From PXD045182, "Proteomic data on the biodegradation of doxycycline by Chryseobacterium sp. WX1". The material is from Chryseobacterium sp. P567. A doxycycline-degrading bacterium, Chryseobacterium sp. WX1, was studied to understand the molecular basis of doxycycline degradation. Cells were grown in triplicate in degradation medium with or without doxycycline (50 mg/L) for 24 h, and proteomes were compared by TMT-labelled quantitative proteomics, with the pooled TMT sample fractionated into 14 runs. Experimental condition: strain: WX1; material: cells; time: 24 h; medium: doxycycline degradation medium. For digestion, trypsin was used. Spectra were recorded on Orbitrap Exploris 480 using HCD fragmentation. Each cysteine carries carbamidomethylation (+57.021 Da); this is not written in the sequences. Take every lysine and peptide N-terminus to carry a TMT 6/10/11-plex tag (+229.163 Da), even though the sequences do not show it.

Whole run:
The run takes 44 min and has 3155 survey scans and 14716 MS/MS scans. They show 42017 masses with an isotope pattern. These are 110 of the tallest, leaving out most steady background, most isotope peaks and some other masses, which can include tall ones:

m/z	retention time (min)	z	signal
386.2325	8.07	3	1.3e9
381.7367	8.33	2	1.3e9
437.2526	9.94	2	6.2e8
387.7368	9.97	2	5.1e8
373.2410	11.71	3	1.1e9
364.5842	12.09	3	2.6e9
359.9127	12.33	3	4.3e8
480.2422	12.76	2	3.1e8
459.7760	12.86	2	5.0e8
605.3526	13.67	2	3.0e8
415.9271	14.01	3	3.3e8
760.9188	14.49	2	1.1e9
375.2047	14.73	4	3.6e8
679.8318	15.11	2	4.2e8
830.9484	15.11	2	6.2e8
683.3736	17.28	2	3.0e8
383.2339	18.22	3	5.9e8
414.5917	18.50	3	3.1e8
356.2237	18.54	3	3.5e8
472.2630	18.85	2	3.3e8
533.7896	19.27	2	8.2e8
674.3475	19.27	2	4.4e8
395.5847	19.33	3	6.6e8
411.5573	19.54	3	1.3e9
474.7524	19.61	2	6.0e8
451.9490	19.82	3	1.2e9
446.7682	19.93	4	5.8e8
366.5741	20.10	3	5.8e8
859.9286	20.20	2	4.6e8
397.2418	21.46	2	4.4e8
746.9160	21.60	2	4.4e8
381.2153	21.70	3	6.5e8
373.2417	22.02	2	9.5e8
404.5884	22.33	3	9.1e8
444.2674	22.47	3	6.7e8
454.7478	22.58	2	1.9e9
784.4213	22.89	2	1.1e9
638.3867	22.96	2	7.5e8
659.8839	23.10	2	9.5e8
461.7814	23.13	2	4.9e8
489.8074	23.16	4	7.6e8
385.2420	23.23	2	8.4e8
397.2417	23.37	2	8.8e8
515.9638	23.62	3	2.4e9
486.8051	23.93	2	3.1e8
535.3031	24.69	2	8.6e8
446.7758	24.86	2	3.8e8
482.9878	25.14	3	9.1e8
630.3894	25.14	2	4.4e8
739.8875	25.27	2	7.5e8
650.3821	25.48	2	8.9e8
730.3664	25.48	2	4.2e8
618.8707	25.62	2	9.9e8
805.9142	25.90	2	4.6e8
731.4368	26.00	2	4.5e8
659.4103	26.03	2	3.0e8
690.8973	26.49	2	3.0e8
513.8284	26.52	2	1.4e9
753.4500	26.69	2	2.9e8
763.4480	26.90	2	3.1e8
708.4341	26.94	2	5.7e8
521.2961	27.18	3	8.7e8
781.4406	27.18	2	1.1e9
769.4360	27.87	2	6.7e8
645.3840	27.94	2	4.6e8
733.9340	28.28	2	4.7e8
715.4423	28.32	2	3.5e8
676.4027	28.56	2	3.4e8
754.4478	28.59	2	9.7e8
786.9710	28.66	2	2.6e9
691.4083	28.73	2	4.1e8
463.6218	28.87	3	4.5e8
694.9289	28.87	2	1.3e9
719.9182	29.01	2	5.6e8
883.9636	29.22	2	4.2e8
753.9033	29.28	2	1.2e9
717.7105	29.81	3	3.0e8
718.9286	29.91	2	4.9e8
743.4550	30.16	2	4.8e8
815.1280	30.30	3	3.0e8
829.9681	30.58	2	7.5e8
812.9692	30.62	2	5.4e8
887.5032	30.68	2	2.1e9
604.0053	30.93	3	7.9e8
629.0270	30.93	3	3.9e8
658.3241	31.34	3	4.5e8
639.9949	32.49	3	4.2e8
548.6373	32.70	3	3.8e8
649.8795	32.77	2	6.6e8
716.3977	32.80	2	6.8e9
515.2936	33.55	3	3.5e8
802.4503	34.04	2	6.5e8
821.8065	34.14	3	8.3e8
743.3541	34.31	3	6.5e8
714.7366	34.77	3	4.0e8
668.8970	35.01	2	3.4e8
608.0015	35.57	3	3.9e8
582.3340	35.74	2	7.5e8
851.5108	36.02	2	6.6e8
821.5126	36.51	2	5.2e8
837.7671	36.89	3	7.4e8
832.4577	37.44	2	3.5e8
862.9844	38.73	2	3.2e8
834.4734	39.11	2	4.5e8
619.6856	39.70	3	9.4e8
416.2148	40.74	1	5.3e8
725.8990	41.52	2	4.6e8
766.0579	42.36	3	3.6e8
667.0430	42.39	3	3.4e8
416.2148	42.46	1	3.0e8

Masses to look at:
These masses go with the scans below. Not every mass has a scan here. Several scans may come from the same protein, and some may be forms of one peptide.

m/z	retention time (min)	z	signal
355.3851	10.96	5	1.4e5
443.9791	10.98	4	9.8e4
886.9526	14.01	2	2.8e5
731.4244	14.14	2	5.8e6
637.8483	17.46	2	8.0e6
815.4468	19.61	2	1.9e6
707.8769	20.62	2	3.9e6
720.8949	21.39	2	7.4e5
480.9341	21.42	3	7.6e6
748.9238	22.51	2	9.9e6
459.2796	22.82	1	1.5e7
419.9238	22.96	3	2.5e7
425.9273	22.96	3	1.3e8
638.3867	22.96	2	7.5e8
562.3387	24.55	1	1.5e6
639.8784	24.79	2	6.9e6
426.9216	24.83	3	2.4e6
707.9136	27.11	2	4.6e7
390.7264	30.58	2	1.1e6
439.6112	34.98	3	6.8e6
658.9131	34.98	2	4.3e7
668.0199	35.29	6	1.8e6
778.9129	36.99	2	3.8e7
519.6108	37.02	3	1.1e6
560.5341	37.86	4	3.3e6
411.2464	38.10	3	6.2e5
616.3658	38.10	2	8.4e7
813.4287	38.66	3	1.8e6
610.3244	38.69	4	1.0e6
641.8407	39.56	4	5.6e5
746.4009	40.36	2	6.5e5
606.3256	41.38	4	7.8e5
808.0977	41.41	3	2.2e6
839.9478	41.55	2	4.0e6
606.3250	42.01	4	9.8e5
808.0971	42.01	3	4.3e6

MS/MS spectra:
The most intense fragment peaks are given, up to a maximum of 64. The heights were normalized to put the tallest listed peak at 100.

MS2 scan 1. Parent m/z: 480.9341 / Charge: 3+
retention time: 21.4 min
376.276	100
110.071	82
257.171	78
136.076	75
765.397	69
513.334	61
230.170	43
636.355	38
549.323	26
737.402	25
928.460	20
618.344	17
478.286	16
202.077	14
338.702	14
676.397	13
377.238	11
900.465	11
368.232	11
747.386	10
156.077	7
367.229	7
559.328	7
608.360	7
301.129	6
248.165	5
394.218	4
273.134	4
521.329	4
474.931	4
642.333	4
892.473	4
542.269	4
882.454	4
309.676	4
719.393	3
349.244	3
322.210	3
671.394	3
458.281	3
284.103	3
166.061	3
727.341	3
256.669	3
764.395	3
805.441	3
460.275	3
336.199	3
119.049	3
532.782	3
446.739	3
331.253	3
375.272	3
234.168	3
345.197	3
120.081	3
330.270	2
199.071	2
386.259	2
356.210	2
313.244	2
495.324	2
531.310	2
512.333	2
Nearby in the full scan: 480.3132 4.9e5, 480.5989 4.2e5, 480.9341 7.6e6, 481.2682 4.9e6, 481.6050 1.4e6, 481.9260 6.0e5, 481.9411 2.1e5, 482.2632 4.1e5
Ranking:
* FTASEYHK [very strong]
Annotation: 110.071 = imm. H, 120.081 = imm. F, 136.076 = imm. Y, 230.170 = whole tag, 257.171 = y2 2+, 273.134 = int YH-CO, 301.129 = int YH, 338.702 = y3 2+, 349.244 = a1, 376.276 = y1, 377.238 = b1, 394.218 = y4-H2O 2+, 446.739 = y5 2+, 460.275 = b2-H2O, 474.931 = precursor-H2O 3+, 478.286 = b2, 495.324 = y2-H2O, 513.334 = y2, 521.329 = a3, 531.310 = b3-H2O, 532.782 = y7 2+, 549.323 = b3, 608.360 = a4, 618.344 = b4-H2O, 636.355 = b4, 676.397 = y3, 737.402 = a5, 747.386 = b5-H2O, 765.397 = b5, 805.441 = y4, 892.473 = y5, 900.465 = a6, 928.460 = b6

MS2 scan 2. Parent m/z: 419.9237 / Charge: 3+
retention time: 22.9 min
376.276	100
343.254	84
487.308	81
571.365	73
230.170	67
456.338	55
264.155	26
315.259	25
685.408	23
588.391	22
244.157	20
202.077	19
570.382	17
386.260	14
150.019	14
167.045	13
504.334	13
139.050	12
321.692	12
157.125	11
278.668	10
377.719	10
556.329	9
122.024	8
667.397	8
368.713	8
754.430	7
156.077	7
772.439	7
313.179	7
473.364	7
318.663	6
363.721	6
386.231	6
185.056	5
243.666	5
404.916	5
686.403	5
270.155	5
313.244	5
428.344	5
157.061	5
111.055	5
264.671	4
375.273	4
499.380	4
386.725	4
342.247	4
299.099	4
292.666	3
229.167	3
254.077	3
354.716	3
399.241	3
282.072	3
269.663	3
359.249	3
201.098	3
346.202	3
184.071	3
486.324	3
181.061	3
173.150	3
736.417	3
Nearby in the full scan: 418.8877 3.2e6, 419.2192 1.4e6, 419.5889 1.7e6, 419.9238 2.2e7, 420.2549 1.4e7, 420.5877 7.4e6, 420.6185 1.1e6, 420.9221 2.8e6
Ranking: unassigned

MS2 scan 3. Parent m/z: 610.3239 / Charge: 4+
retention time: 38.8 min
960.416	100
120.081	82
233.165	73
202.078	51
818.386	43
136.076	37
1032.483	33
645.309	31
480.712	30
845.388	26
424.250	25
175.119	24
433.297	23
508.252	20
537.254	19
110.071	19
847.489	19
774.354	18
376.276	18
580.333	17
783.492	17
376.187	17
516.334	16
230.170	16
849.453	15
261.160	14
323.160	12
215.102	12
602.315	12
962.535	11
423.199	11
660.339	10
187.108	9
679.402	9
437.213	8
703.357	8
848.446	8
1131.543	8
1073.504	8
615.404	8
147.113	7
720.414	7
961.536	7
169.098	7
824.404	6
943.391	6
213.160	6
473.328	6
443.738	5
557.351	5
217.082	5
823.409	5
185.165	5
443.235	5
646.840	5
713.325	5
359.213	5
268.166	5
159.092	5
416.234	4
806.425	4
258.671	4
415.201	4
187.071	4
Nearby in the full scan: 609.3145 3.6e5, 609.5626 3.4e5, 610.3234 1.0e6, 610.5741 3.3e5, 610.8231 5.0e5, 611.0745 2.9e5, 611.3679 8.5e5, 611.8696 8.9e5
Ranking:
* EGWTDVDVIVTM(+15.99)PAVM(+15.99)GK [very strong]
Annotation: 159.092 = imm. W, 230.170 = whole tag, 268.166 = int PAV, 359.213 = b1, 376.276 = y1, 415.201 = int M(+15.99)PAV, 416.234 = b2, 424.250 = y6 2+, 433.297 = y2, 516.334 = y3-CH4SO, 580.333 = y3, 602.315 = b3, 615.404 = y4-CH4SO, 679.402 = y4, 703.357 = b4, 783.492 = y6-CH4SO, 818.386 = b5, 847.489 = y6, 1032.483 = b7, 1131.543 = b8

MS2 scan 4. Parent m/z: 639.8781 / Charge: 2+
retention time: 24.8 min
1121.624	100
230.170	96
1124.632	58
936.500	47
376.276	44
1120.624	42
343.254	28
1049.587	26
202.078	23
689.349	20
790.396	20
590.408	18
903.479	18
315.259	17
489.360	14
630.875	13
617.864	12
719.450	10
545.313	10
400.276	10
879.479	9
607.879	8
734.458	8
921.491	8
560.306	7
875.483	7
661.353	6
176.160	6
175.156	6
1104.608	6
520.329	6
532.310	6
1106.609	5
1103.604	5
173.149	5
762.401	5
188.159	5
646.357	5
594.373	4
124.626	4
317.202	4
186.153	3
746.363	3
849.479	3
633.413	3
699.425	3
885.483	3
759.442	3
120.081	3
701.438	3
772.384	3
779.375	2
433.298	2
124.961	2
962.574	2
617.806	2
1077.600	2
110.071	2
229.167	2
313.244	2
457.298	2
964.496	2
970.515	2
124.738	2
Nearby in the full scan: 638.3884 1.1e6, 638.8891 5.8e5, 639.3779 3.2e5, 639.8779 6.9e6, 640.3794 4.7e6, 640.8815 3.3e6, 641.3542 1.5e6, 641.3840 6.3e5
Ranking:
* LGCETIK [strong]
Annotation: 230.170 = whole tag, 315.259 = a1, 343.254 = b1, 376.276 = y1, 400.276 = b2, 489.360 = y2, 532.310 = a3, 560.306 = b3, 590.408 = y3, 630.875 = precursor-H2O 2+, 661.353 = a4, 689.349 = b4, 701.438 = y4-H2O, 719.450 = y4, 762.401 = a5, 772.384 = b5-H2O, 790.396 = b5, 875.483 = a6, 879.479 = y5, 903.479 = b6, 936.500 = y6

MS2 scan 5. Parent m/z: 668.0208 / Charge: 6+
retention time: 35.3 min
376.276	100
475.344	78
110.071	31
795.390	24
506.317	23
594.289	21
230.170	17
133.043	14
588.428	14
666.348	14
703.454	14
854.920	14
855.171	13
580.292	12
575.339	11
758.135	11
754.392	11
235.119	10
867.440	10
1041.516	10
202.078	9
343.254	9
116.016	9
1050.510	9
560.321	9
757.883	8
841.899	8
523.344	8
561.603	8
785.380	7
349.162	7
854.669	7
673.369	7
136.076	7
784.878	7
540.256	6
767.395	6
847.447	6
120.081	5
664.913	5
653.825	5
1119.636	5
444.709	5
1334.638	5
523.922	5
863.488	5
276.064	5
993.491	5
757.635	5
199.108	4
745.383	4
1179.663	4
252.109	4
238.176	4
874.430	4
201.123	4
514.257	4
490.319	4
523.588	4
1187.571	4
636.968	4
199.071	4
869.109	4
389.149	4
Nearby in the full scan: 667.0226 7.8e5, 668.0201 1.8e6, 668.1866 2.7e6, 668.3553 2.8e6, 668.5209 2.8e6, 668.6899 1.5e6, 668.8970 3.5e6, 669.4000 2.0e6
Ranking:
* LYCEPTGHFPHNPEPLKEHLGDICDLVK [very strong]
Annotation: 110.071 = imm. H, 120.081 = imm. F, 133.043 = imm. C(cam), 136.076 = imm. Y, 199.108 = int PT, 230.170 = whole tag, 235.119 = int PH, 238.176 = y2 2+, 252.109 = int HN, 276.064 = int CD, 343.254 = b1, 349.162 = int PHN, 376.276 = y1, 389.149 = int DIC, 475.344 = y2, 506.317 = b2, 523.588 = b11 3+, 523.922 = b11 3+ isotope, 540.256 = int PTGHF, 561.603 = b12 3+, 588.428 = y3, 594.289 = b8 2+, 636.968 = b14 3+, 666.348 = b3, 703.454 = y4, 767.395 = a4, 784.878 = b11 2+, 785.380 = b11 2+ isotope, 795.390 = b4, 841.899 = b12 2+, 863.488 = y5, 869.109 = b18 3+, 874.430 = b5-H2O, 993.491 = b6, 1050.510 = b7, 1187.571 = b8, 1334.638 = b9

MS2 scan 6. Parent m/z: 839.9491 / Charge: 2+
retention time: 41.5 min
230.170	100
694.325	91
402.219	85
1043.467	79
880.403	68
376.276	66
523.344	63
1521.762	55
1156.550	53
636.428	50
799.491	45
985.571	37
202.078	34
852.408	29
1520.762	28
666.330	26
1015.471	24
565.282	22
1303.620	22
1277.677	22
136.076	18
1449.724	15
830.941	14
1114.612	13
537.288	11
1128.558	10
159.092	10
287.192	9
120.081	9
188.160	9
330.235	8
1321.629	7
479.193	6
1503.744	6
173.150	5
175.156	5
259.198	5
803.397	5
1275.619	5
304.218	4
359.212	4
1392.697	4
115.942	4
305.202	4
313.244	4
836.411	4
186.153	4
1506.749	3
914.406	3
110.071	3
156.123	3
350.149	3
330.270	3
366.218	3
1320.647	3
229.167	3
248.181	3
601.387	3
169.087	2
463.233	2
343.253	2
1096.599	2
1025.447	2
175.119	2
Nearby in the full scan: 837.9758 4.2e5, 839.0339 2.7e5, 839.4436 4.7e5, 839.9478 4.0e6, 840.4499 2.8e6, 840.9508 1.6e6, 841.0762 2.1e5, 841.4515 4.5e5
Ranking:
* GDYEWYLFK [very strong]
Annotation: 120.081 = imm. F, 136.076 = imm. Y, 159.092 = imm. W, 230.170 = whole tag, 259.198 = a1, 287.192 = b1, 350.149 = int WY, 376.276 = y1, 402.219 = b2, 463.233 = int WYL, 479.193 = int YEW, 523.344 = y2, 537.288 = a3, 565.282 = b3, 636.428 = y3, 666.330 = a4, 694.325 = b4, 799.491 = y4, 830.941 = precursor-H2O 2+, 852.408 = a5, 880.403 = b5, 985.571 = y5, 1015.471 = a6, 1025.447 = b6-H2O, 1043.467 = b6, 1096.599 = y6-H2O, 1114.612 = y6, 1128.558 = a7, 1156.550 = b7, 1275.619 = a8, 1277.677 = y7, 1303.620 = b8, 1392.697 = y8

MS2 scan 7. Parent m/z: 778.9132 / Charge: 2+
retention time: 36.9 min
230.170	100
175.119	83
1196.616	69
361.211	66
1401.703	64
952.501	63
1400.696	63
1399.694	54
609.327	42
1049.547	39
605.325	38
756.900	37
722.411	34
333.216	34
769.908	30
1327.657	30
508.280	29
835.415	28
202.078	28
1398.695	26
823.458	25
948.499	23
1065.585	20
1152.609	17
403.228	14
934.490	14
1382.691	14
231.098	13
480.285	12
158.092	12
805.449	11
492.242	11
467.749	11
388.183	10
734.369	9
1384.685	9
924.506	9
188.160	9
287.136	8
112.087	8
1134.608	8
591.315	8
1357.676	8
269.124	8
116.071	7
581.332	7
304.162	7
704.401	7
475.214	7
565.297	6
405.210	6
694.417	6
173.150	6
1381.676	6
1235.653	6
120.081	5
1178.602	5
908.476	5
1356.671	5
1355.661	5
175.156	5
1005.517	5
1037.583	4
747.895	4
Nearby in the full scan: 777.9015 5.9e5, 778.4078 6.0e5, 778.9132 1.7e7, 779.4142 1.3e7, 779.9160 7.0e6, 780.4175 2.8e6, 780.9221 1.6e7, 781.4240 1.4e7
Ranking:
* MFTITELSTER [very strong]
Annotation: 112.087 = imm. R-NH3, 120.081 = imm. F, 158.092 = y1-NH3, 175.119 = y1, 230.170 = whole tag, 231.098 = int TE, 287.136 = y2-NH3, 304.162 = y2, 333.216 = a1, 361.211 = b1, 388.183 = y3-NH3, 405.210 = y3, 475.214 = y4-NH3, 480.285 = a2, 492.242 = y4, 508.280 = b2, 581.332 = a3, 591.315 = b3-H2O, 605.325 = y5, 609.327 = b3, 694.417 = a4, 704.401 = b4-H2O, 722.411 = b4, 734.369 = y6, 769.908 = precursor-H2O 2+, 805.449 = b5-H2O, 823.458 = b5, 835.415 = y7, 924.506 = a6, 934.490 = b6-H2O, 948.499 = y8, 952.501 = b6, 1049.547 = y9, 1065.585 = b7, 1134.608 = b8-H2O, 1152.609 = b8, 1178.602 = y10-H2O, 1196.616 = y10, 1235.653 = b9-H2O

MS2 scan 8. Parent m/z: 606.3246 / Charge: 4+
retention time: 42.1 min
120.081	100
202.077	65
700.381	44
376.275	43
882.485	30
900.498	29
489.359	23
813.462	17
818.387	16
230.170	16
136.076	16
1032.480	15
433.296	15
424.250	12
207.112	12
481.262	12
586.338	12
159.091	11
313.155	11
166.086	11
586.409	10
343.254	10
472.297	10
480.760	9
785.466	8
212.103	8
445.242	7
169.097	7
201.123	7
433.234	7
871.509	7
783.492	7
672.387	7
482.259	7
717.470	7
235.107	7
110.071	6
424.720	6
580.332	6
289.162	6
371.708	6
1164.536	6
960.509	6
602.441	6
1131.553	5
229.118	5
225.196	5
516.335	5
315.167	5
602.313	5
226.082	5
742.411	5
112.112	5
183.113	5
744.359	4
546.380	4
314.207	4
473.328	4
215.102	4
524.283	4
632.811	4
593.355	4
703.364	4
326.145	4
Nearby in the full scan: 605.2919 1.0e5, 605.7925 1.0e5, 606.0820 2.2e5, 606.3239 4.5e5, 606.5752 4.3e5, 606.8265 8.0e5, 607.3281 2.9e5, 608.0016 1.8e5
Against scan 3, the neutral mass is about 16.00 Da lighter. Shared peaks include scan 3's b4, b5, b7, b8, y1, y2, y3 and y6 2+.
Ranking:
* EGWTDVDVIVTMPAVM(+15.99)GK [very strong]
Annotation: 159.091 = imm. W, 230.170 = whole tag, 376.275 = y1, 424.250 = y6 2+, 433.296 = y2, 516.335 = y3-CH4SO, 580.332 = y3, 602.313 = b3, 703.364 = b4, 783.492 = y6-CH4SO, 818.387 = b5, 1032.480 = b7, 1131.553 = b8

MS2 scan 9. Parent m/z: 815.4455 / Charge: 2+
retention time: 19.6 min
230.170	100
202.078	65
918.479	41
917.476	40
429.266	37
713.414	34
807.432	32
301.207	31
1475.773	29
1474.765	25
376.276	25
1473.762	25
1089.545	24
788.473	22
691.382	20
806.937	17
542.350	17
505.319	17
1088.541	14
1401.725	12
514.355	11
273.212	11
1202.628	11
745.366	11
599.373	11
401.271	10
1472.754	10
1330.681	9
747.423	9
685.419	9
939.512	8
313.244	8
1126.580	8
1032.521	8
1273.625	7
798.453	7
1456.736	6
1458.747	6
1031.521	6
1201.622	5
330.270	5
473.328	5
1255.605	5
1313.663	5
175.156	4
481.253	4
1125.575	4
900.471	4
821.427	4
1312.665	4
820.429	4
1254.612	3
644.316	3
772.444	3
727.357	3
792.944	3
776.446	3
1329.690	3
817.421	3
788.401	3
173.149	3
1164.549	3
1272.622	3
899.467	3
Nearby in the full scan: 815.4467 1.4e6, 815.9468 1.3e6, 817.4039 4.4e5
Ranking:
* AQIGNPEGEEK [very strong]
Annotation: 230.170 = whole tag, 273.212 = a1, 301.207 = b1, 376.276 = y1, 401.271 = a2, 429.266 = b2, 505.319 = y2, 514.355 = a3, 542.350 = b3, 599.373 = b4, 685.419 = a5, 691.382 = y4, 713.414 = b5, 806.937 = precursor-NH3 2+, 807.432 = precursor-NH3 2+ isotope, 820.429 = y5, 899.467 = y6-H2O, 917.476 = y6, 918.479 = y6 isotope, 939.512 = b7, 1031.521 = y7, 1088.541 = y8, 1125.575 = b9, 1201.622 = y9, 1254.612 = b10, 1255.605 = b10 isotope, 1312.665 = y10-NH3, 1313.663 = y10-NH3 isotope, 1329.690 = y10

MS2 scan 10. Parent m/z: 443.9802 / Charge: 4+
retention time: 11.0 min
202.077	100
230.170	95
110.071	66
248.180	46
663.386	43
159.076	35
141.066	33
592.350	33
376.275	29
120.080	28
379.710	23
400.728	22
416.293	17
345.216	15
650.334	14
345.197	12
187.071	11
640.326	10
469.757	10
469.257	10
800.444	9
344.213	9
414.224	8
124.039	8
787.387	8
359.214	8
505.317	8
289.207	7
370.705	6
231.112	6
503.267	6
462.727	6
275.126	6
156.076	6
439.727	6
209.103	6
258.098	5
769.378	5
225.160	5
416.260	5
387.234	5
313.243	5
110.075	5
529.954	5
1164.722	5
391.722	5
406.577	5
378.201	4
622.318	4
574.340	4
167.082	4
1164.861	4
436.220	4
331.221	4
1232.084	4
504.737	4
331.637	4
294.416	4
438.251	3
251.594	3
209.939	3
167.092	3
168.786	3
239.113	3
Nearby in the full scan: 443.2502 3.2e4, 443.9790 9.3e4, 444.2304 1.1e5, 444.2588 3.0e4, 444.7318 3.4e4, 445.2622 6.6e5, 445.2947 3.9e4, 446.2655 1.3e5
Ranking:
* GEFSADHHASEK [very strong]
Annotation: 110.071 = imm. H, 120.080 = imm. F, 230.170 = whole tag, 376.275 = y1, 391.722 = y5-H2O 2+, 400.728 = y5 2+, 469.257 = y6 2+, 469.757 = y6 2+ isotope, 505.317 = y2, 574.340 = y3-H2O, 592.350 = y3, 650.334 = b4, 663.386 = y4, 800.444 = y5

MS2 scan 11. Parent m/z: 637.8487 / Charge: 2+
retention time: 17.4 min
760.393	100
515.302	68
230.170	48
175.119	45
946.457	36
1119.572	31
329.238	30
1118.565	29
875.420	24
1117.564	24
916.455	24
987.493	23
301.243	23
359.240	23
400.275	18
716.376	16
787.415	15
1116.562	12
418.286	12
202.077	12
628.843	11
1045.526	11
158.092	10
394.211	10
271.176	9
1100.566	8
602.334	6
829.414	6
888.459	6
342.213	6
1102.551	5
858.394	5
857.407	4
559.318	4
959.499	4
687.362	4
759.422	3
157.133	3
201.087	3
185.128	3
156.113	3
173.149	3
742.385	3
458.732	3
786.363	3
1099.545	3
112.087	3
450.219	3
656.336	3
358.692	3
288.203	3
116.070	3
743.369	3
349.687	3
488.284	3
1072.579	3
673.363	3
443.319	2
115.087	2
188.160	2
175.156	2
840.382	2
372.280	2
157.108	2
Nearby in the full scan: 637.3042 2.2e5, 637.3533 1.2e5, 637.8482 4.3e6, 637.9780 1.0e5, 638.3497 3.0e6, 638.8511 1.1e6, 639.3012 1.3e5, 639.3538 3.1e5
Ranking:
* VAN(+0.98)SNAEALR [very strong]
Annotation: 112.087 = imm. R-NH3, 157.108 = y1-H2O, 157.133 = int AL-CO, 158.092 = y1-NH3, 175.119 = y1, 185.128 = int AL, 201.087 = int AE, 230.170 = whole tag, 271.176 = y2-NH3, 288.203 = y2, 301.243 = a1, 329.238 = b1, 342.213 = y3-NH3, 359.240 = y3, 372.280 = a2, 400.275 = b2, 488.284 = y4, 515.302 = b3, 559.318 = y5, 602.334 = b4, 628.843 = precursor-H2O 2+, 656.336 = y6-NH3, 673.363 = y6, 716.376 = b5, 742.385 = y7-H2O, 743.369 = y7-NH3, 759.422 = a6, 760.393 = y7, 787.415 = b6, 857.407 = y8-H2O, 858.394 = y8-NH3, 875.420 = y8, 888.459 = a7, 916.455 = b7, 946.457 = y9, 959.499 = a8, 987.493 = b8

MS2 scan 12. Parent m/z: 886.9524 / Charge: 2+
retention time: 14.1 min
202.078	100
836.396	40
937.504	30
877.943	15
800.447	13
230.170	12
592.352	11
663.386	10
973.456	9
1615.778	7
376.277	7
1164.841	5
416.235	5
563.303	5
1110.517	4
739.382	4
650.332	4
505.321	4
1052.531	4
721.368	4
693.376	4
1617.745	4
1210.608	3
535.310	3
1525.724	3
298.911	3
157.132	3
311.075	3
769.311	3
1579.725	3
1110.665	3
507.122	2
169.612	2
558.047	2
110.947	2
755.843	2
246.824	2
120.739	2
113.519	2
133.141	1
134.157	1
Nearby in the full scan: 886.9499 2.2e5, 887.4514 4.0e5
Same neutral mass as scan 10, in a different charge state, but 3 min later. The peaks in common include scan 10's b4, y1, y2, y3, y4 and y5.
Ranking:
* GEFSADHHASEK [very strong]
Annotation: 230.170 = whole tag, 376.277 = y1, 416.235 = b2, 505.321 = y2, 535.310 = a3, 563.303 = b3, 592.352 = y3, 650.332 = b4, 663.386 = y4, 693.376 = a5, 721.368 = b5, 800.447 = y5, 836.396 = b6, 877.943 = precursor-H2O 2+, 937.504 = y6, 973.456 = b7, 1052.531 = y7, 1110.517 = b8, 1210.608 = y9

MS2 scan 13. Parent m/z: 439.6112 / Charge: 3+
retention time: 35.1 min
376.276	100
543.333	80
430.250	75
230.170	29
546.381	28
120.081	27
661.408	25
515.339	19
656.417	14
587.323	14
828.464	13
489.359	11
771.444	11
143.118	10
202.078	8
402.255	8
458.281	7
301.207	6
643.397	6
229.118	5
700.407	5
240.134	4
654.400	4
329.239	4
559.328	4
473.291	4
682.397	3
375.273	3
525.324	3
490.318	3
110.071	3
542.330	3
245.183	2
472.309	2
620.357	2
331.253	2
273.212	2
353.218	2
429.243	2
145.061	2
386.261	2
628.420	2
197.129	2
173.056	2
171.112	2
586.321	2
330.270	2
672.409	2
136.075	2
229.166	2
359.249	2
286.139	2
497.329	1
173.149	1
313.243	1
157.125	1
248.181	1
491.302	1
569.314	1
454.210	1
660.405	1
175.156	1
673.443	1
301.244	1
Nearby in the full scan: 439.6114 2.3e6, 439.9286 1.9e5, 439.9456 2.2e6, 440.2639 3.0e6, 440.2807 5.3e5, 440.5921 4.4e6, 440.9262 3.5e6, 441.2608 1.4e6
Ranking:
* AEILDGLK [very strong]
Annotation: 143.118 = int GL-CO, 145.061 = int DG-CO, 171.112 = int GL, 173.056 = int DG, 229.118 = int LD, 230.170 = whole tag, 245.183 = y2 2+, 273.212 = a1, 286.139 = int LDG, 301.207 = b1, 359.249 = y1-NH3, 376.276 = y1, 402.255 = a2, 430.250 = b2, 489.359 = y2, 515.339 = a3, 525.324 = b3-H2O, 543.333 = b3, 546.381 = y3, 628.420 = a4, 643.397 = y4-H2O, 656.417 = b4, 661.408 = y4, 771.444 = b5, 828.464 = b6

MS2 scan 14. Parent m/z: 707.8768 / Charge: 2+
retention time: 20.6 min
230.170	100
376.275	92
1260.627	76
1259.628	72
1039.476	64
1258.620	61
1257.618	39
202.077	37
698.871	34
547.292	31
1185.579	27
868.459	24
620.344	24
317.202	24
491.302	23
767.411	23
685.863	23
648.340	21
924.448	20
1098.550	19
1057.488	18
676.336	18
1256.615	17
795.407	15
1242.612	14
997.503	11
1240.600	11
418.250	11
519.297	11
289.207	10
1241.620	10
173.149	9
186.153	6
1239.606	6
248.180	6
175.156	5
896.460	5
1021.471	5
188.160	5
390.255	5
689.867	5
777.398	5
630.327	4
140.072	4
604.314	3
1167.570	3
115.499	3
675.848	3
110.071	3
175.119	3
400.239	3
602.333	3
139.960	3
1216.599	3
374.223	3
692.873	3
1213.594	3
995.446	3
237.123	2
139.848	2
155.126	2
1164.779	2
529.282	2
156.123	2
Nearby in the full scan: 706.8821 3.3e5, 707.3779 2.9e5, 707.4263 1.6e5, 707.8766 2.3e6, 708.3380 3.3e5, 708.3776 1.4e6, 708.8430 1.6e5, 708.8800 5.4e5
Ranking:
* STETFEDK [very strong]
Annotation: 230.170 = whole tag, 289.207 = a1, 317.202 = b1, 376.275 = y1, 390.255 = a2, 400.239 = b2-H2O, 418.250 = b2, 491.302 = y2, 519.297 = a3, 529.282 = b3-H2O, 547.292 = b3, 602.333 = y3-H2O, 620.344 = y3, 630.327 = b4-H2O, 648.340 = b4, 698.871 = precursor-H2O 2+, 767.411 = y4, 777.398 = b5-H2O, 795.407 = b5, 868.459 = y5, 896.460 = a6, 924.448 = b6, 997.503 = y6, 1021.471 = b7-H2O, 1039.476 = b7, 1098.550 = y7

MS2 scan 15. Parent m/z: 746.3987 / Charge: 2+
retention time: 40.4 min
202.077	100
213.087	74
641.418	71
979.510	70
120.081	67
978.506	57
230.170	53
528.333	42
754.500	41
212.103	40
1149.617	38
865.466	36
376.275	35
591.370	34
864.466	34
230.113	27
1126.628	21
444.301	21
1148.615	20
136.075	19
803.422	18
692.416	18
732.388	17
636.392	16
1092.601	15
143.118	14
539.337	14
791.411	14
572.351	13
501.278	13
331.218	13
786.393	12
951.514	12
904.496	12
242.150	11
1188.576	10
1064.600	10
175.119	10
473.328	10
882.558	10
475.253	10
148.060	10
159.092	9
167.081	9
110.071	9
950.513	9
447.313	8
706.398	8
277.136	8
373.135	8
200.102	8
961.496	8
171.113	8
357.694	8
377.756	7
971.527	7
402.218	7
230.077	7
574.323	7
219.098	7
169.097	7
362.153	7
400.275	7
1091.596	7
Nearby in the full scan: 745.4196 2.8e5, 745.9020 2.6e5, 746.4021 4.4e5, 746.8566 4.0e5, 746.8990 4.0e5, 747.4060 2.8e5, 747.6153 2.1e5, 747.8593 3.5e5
Ranking:
* VAQIIQEDFAE [very strong]
Annotation: 120.081 = imm. F, 148.060 = y1, 219.098 = y2, 230.170 = whole tag, 373.135 = int QED, 400.275 = b2, 528.333 = b3, 641.418 = b4, 754.500 = b5, 882.558 = b6, 1126.628 = b8

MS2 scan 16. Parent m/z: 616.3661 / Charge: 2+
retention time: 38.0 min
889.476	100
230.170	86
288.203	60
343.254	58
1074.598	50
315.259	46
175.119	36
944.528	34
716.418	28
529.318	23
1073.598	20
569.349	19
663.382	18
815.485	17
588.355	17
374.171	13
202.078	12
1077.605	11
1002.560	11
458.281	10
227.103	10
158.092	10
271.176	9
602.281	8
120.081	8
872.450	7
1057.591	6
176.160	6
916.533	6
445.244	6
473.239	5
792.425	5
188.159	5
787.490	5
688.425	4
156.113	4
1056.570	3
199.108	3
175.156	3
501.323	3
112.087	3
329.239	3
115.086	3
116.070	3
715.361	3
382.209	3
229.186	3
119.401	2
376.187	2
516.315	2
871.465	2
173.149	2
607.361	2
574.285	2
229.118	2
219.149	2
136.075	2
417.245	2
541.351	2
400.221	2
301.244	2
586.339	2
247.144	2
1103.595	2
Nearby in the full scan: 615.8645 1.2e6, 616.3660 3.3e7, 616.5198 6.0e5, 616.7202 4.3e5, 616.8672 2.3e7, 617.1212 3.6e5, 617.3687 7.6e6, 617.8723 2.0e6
Ranking:
* LPEFVELR [very strong]
Annotation: 112.087 = imm. R-NH3, 120.081 = imm. F, 158.092 = y1-NH3, 175.119 = y1, 199.108 = int PE-CO, 219.149 = int FV-CO, 227.103 = int PE, 229.118 = int VE, 230.170 = whole tag, 247.144 = int FV, 271.176 = y2-NH3, 288.203 = y2, 315.259 = a1, 343.254 = b1, 374.171 = int PEF, 376.187 = int EFV, 400.221 = y3-NH3, 417.245 = y3, 445.244 = y7 2+, 473.239 = int PEFV, 516.315 = y4, 541.351 = a3, 569.349 = b3, 602.281 = int PEFVE, 607.361 = precursor-H2O 2+, 663.382 = y5, 688.425 = a4, 715.361 = int PEFVEL, 716.418 = b4, 787.490 = a5, 792.425 = y6, 815.485 = b5, 871.465 = y7-H2O, 872.450 = y7-NH3, 889.476 = y7, 916.533 = a6, 944.528 = b6

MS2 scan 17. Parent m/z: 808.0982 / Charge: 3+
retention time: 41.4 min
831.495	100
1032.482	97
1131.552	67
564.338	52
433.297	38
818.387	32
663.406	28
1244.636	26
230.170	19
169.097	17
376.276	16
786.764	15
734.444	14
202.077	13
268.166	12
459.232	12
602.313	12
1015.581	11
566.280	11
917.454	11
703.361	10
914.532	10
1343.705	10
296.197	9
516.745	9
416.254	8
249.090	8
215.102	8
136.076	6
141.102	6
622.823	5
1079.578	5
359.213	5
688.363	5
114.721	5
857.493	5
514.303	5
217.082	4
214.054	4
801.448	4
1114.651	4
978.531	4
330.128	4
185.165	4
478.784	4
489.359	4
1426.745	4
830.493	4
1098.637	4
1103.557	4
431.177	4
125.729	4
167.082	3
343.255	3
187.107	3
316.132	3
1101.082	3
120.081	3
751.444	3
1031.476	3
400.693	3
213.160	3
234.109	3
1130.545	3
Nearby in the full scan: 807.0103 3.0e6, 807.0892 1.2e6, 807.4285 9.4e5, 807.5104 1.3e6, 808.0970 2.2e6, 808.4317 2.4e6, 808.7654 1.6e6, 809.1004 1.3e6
The same neutral mass as scan 8, at another charge. A modification may sit on another residue here, which would move the fragments between the two sites. Shared peaks include that scan's b3, b4, b5, b7, b8, y1 and y2.
Ranking:
* EGWTDVDVIVTM(+15.99)PAVMGK [very strong]
Annotation: 141.102 = int PA-CO, 169.097 = int PA, 185.165 = int VI-CO, 187.107 = int DV-CO, 213.160 = int VI, 215.102 = int DV, 217.082 = int TD, 230.170 = whole tag, 249.090 = int TM(+15.99), 268.166 = int PAV, 316.132 = int M(+15.99)PA, 330.128 = int DVD, 359.213 = b1, 376.276 = y1, 416.254 = y6 2+, 431.177 = int TDVD, 433.297 = y2, 564.338 = y3, 602.313 = b3, 663.406 = y4, 703.361 = b4, 734.444 = y5, 786.764 = precursor-CH4SO 3+, 818.387 = b5, 831.495 = y6, 914.532 = y7-CH4SO, 917.454 = b6, 978.531 = y7, 1015.581 = y8-CH4SO, 1032.482 = b7, 1079.578 = y8, 1103.557 = a8, 1114.651 = y9-CH4SO, 1131.552 = b8, 1244.636 = b9, 1343.705 = b10, 1426.745 = b11-H2O

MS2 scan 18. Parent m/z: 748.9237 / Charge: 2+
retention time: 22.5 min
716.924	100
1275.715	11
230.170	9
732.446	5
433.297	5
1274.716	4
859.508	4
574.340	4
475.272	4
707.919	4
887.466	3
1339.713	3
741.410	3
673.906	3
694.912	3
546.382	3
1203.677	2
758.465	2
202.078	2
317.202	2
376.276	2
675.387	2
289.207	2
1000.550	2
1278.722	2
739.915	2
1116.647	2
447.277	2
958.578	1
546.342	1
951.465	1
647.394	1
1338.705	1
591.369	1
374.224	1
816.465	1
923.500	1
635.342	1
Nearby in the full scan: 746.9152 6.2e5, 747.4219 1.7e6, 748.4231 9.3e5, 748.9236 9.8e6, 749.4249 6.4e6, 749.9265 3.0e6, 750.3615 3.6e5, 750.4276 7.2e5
Ranking:
* SGTVTM(+15.99)EIGK [strong]
Annotation: 230.170 = whole tag, 289.207 = a1, 317.202 = b1, 374.224 = b2, 376.276 = y1, 433.297 = y2, 447.277 = a3, 475.272 = b3, 546.342 = a4, 546.382 = y3, 574.340 = b4, 647.394 = a5, 675.387 = b5, 716.924 = precursor-CH4SO 2+, 739.915 = precursor-H2O 2+, 758.465 = y5-CH4SO, 859.508 = y6-CH4SO, 887.466 = b7-CH4SO, 923.500 = y6, 951.465 = b7, 958.578 = y7-CH4SO, 1000.550 = b8-CH4SO, 1116.647 = y9-CH4SO

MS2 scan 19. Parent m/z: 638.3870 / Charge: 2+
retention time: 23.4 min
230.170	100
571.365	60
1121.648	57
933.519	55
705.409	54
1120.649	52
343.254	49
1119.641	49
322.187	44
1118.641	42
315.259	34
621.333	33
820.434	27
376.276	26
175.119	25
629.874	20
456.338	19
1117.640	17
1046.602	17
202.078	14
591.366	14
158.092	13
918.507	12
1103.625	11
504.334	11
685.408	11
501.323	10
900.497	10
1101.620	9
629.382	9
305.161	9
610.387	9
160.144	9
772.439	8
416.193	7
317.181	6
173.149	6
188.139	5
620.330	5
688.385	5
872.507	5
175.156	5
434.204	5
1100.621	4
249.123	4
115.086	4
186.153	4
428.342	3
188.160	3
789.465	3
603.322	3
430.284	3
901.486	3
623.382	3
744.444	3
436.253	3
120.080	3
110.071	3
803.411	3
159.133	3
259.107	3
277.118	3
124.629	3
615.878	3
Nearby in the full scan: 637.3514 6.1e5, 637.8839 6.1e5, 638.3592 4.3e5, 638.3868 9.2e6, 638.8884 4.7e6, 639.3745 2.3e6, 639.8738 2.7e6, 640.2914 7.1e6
Ranking:
* ILDNSQK [very strong]
Annotation: 230.170 = whole tag, 315.259 = a1, 343.254 = b1, 376.276 = y1, 428.342 = a2, 456.338 = b2, 504.334 = y2, 571.365 = b3, 591.366 = y3, 629.382 = precursor-H2O 2+, 629.874 = precursor-NH3 2+, 685.408 = b4, 688.385 = y4-NH3, 705.409 = y4, 744.444 = a5, 772.439 = b5, 803.411 = y5-NH3, 820.434 = y5, 872.507 = a6, 900.497 = b6, 933.519 = y6

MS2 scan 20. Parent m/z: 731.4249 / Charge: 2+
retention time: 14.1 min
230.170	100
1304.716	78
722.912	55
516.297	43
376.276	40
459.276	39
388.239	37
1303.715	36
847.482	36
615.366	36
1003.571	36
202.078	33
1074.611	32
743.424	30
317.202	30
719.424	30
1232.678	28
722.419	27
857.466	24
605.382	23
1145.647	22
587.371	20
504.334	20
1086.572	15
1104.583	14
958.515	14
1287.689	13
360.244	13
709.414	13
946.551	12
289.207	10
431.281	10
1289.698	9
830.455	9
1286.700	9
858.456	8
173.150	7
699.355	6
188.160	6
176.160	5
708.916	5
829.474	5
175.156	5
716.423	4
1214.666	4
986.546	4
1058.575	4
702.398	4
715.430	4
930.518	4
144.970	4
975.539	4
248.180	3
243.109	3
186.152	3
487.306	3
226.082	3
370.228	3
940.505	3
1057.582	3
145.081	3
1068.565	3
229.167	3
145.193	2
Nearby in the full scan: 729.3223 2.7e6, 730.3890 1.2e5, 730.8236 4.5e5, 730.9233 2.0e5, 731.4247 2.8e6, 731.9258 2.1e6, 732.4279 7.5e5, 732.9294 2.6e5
Ranking:
* SAAGVQNTQK [very strong]
Annotation: 230.170 = whole tag, 243.109 = int QN, 289.207 = a1, 317.202 = b1, 360.244 = a2, 370.228 = b2-H2O, 376.276 = y1, 388.239 = b2, 431.281 = a3, 459.276 = b3, 487.306 = y2-NH3, 504.334 = y2, 516.297 = b4, 587.371 = y3-H2O, 605.382 = y3, 615.366 = b5, 702.398 = y4-NH3, 715.430 = a6, 719.424 = y4, 722.419 = precursor-H2O 2+, 722.912 = precursor-NH3 2+, 743.424 = b6, 829.474 = y5-H2O, 830.455 = y5-NH3, 847.482 = y5, 857.466 = b7, 930.518 = a8, 940.505 = b8-H2O, 946.551 = y6, 958.515 = b8, 986.546 = y7-NH3, 1003.571 = y7, 1057.582 = y8-NH3, 1058.575 = a9, 1068.565 = b9-H2O, 1074.611 = y8, 1086.572 = b9, 1145.647 = y9

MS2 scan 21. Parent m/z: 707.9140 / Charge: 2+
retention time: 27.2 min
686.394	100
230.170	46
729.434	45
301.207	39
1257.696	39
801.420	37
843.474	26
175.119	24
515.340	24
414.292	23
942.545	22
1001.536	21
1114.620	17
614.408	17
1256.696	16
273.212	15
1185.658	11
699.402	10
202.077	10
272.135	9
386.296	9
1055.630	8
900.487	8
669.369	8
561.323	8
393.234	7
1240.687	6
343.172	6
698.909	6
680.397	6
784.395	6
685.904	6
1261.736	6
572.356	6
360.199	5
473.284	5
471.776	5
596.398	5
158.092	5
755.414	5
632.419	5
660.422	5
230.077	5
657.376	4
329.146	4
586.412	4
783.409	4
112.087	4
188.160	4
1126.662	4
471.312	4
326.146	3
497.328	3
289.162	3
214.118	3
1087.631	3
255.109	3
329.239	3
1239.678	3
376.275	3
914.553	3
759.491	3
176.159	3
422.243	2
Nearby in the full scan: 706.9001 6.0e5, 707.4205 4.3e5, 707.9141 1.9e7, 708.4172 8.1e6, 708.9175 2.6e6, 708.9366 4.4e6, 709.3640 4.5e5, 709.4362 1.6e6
Ranking:
* AITVN(+0.98)NVIANR [very strong]
Annotation: 112.087 = imm. R-NH3, 158.092 = y1-NH3, 175.119 = y1, 214.118 = int NV, 230.077 = int N(+0.98)N, 230.170 = whole tag, 272.135 = y2-NH3, 273.212 = a1, 289.162 = y2, 301.207 = b1, 329.146 = int VN(+0.98)N, 343.172 = y3-NH3, 360.199 = y3, 386.296 = a2, 414.292 = b2, 473.284 = y4, 497.328 = b3-H2O, 515.340 = b3, 572.356 = y5, 586.412 = a4, 596.398 = b4-H2O, 614.408 = b4, 669.369 = y6-NH3, 686.394 = y6, 698.909 = precursor-H2O 2+, 699.402 = precursor-NH3 2+, 729.434 = b5, 784.395 = y7-NH3, 801.420 = y7, 843.474 = b6, 900.487 = y8, 914.553 = a7, 942.545 = b7, 1001.536 = y9, 1055.630 = b8, 1114.620 = y10, 1126.662 = b9

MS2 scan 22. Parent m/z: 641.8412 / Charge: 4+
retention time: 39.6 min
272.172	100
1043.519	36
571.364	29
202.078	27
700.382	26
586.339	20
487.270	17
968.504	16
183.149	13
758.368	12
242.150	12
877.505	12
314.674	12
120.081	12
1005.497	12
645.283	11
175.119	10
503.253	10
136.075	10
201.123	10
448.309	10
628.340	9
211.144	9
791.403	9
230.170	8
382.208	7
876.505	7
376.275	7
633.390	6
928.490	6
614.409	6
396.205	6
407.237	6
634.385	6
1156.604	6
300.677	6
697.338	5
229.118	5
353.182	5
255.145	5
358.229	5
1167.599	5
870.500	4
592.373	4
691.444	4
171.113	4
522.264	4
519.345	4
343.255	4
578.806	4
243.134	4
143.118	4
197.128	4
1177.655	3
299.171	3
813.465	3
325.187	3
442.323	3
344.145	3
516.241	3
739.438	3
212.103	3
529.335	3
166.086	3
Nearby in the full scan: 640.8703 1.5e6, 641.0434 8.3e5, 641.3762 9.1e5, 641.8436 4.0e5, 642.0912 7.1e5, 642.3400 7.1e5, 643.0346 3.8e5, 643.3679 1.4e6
Ranking:
* QEVNLDDIQLGAAPIIEEDPR [very strong]
Annotation: 143.118 = int LG-CO, 171.113 = int LG, 175.119 = y1, 183.149 = int PI-CO, 201.123 = int EV-CO, 211.144 = int PI, 229.118 = int EV, 230.170 = whole tag, 242.150 = int IQ, 243.134 = int IE, 255.145 = y2-NH3, 272.172 = y2, 299.171 = int QLG, 344.145 = int LDD, 358.229 = b1, 487.270 = b2, 516.241 = y4, 586.339 = b3, 645.283 = y5, 697.338 = int PIIEED, 700.382 = b4, 758.368 = y6, 813.465 = b5, 928.490 = b6, 968.504 = y8, 1043.519 = b7, 1156.604 = b8, 1167.599 = y11

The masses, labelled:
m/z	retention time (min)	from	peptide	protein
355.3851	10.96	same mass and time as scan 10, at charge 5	GEFSADHHASEK	Uridine phosphorylase (A0A0N0IW62)
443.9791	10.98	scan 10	GEFSADHHASEK	Uridine phosphorylase (A0A0N0IW62)
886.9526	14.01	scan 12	GEFSADHHASEK	Uridine phosphorylase (A0A0N0IW62)
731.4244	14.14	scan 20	SAAGVQNTQK	Phage tail lysozyme domain-containing protein (A0A411DQG2)
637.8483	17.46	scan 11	VAN(+0.98)SNAEALR	pyrB
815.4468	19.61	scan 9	AQIGNPEGEEK	fbaA
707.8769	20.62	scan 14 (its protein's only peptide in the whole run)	STETFEDK	DUF4407 domain-containing protein (A0AAD0YTF0) (rests on one peptide)
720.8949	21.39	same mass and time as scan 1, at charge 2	FTASEYHK	pyrB
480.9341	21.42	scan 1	FTASEYHK	pyrB
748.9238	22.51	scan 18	SGTVTM(+15.99)EIGK	rplA
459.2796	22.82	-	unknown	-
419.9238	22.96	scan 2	unknown	-
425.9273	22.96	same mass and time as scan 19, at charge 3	ILDNSQK	fbaA
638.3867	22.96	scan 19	ILDNSQK	fbaA
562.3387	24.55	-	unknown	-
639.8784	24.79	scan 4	LGCETIK	Phosphoglucosamine mutase (A0A0N0ZUZ3)
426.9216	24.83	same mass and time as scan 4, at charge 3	LGCETIK	Phosphoglucosamine mutase (A0A0N0ZUZ3)
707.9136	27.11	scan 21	AITVN(+0.98)NVIANR	Uridine phosphorylase (A0A0N0IW62)
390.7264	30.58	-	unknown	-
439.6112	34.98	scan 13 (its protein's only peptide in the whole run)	AEILDGLK	folD (rests on one peptide)
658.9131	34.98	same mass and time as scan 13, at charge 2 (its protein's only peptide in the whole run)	AEILDGLK	folD (rests on one peptide)
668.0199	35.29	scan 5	LYCEPTGHFPHNPEPLKEHLGDICDLVK	Phosphoglucosamine mutase (A0A0N0ZUZ3)
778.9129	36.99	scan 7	MFTITELSTER	pyrB
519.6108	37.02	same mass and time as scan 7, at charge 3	MFTITELSTER	pyrB
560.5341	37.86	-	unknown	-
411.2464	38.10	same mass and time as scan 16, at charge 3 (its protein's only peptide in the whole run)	LPEFVELR	TetR/AcrR family transcriptional regulator (A0A1Z3W7V5) (rests on one peptide)
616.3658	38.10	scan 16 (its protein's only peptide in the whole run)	LPEFVELR	TetR/AcrR family transcriptional regulator (A0A1Z3W7V5) (rests on one peptide)
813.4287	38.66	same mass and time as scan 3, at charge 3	EGWTDVDVIVTM(+15.99)PAVM(+15.99)GK	rplA
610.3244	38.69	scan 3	EGWTDVDVIVTM(+15.99)PAVM(+15.99)GK	rplA
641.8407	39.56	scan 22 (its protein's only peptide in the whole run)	QEVNLDDIQLGAAPIIEEDPR	Cold shock domain-containing protein (A0A411DQM3) (rests on one peptide)
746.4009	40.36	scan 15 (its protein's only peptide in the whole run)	VAQIIQEDFAE	rbfA (rests on one peptide)
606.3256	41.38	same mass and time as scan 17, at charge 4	EGWTDVDVIVTM(+15.99)PAVMGK	rplA
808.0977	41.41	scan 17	EGWTDVDVIVTM(+15.99)PAVMGK	rplA
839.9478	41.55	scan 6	GDYEWYLFK	Phage tail lysozyme domain-containing protein (A0A411DQG2)
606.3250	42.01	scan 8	EGWTDVDVIVTMPAVM(+15.99)GK	rplA
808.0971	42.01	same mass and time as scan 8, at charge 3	EGWTDVDVIVTMPAVM(+15.99)GK	rplA

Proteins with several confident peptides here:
- Scans 1, 7 and 11: 3 peptides of Aspartate carbamoyltransferase (pyrB, A0AAD0YT14, Chryseobacterium indologenes). These scans cover residues 1-11, 157-166 and 220-227 of its 296 residues.
- Scans 3, 8, 17 and 18: 2 peptides of Large ribosomal subunit protein uL1 (rplA, A0A1Z3W5K2, Chryseobacterium indologenes). These scans cover residues 106-123 and 142-151 of its 230 residues.
- Scans 4 and 5: 2 peptides of Phosphoglucosamine mutase (AOB46_14050, A0A0N0ZUZ3, Chryseobacterium indologenes). These scans cover residues 205-239 of its 460 residues.
- Scans 6 and 20: 2 peptides of Phage tail lysozyme domain-containing protein (EU348_16140, A0A411DQG2, Chryseobacterium indologenes). These scans cover residues 32-40 and 406-415 of its 898 residues.
- Scans 9 and 19: 2 peptides of Fructose-bisphosphate aldolase (fbaA, A0A411DRX4, Chryseobacterium indologenes). These scans cover residues 237-243 and 309-319 of its 356 residues.
- Scans 10, 12 and 21: 2 peptides of Uridine phosphorylase (AOB46_10640, A0A0N0IW62, Chryseobacterium indologenes). These scans cover residues 248-258 and 261-272 of its 284 residues.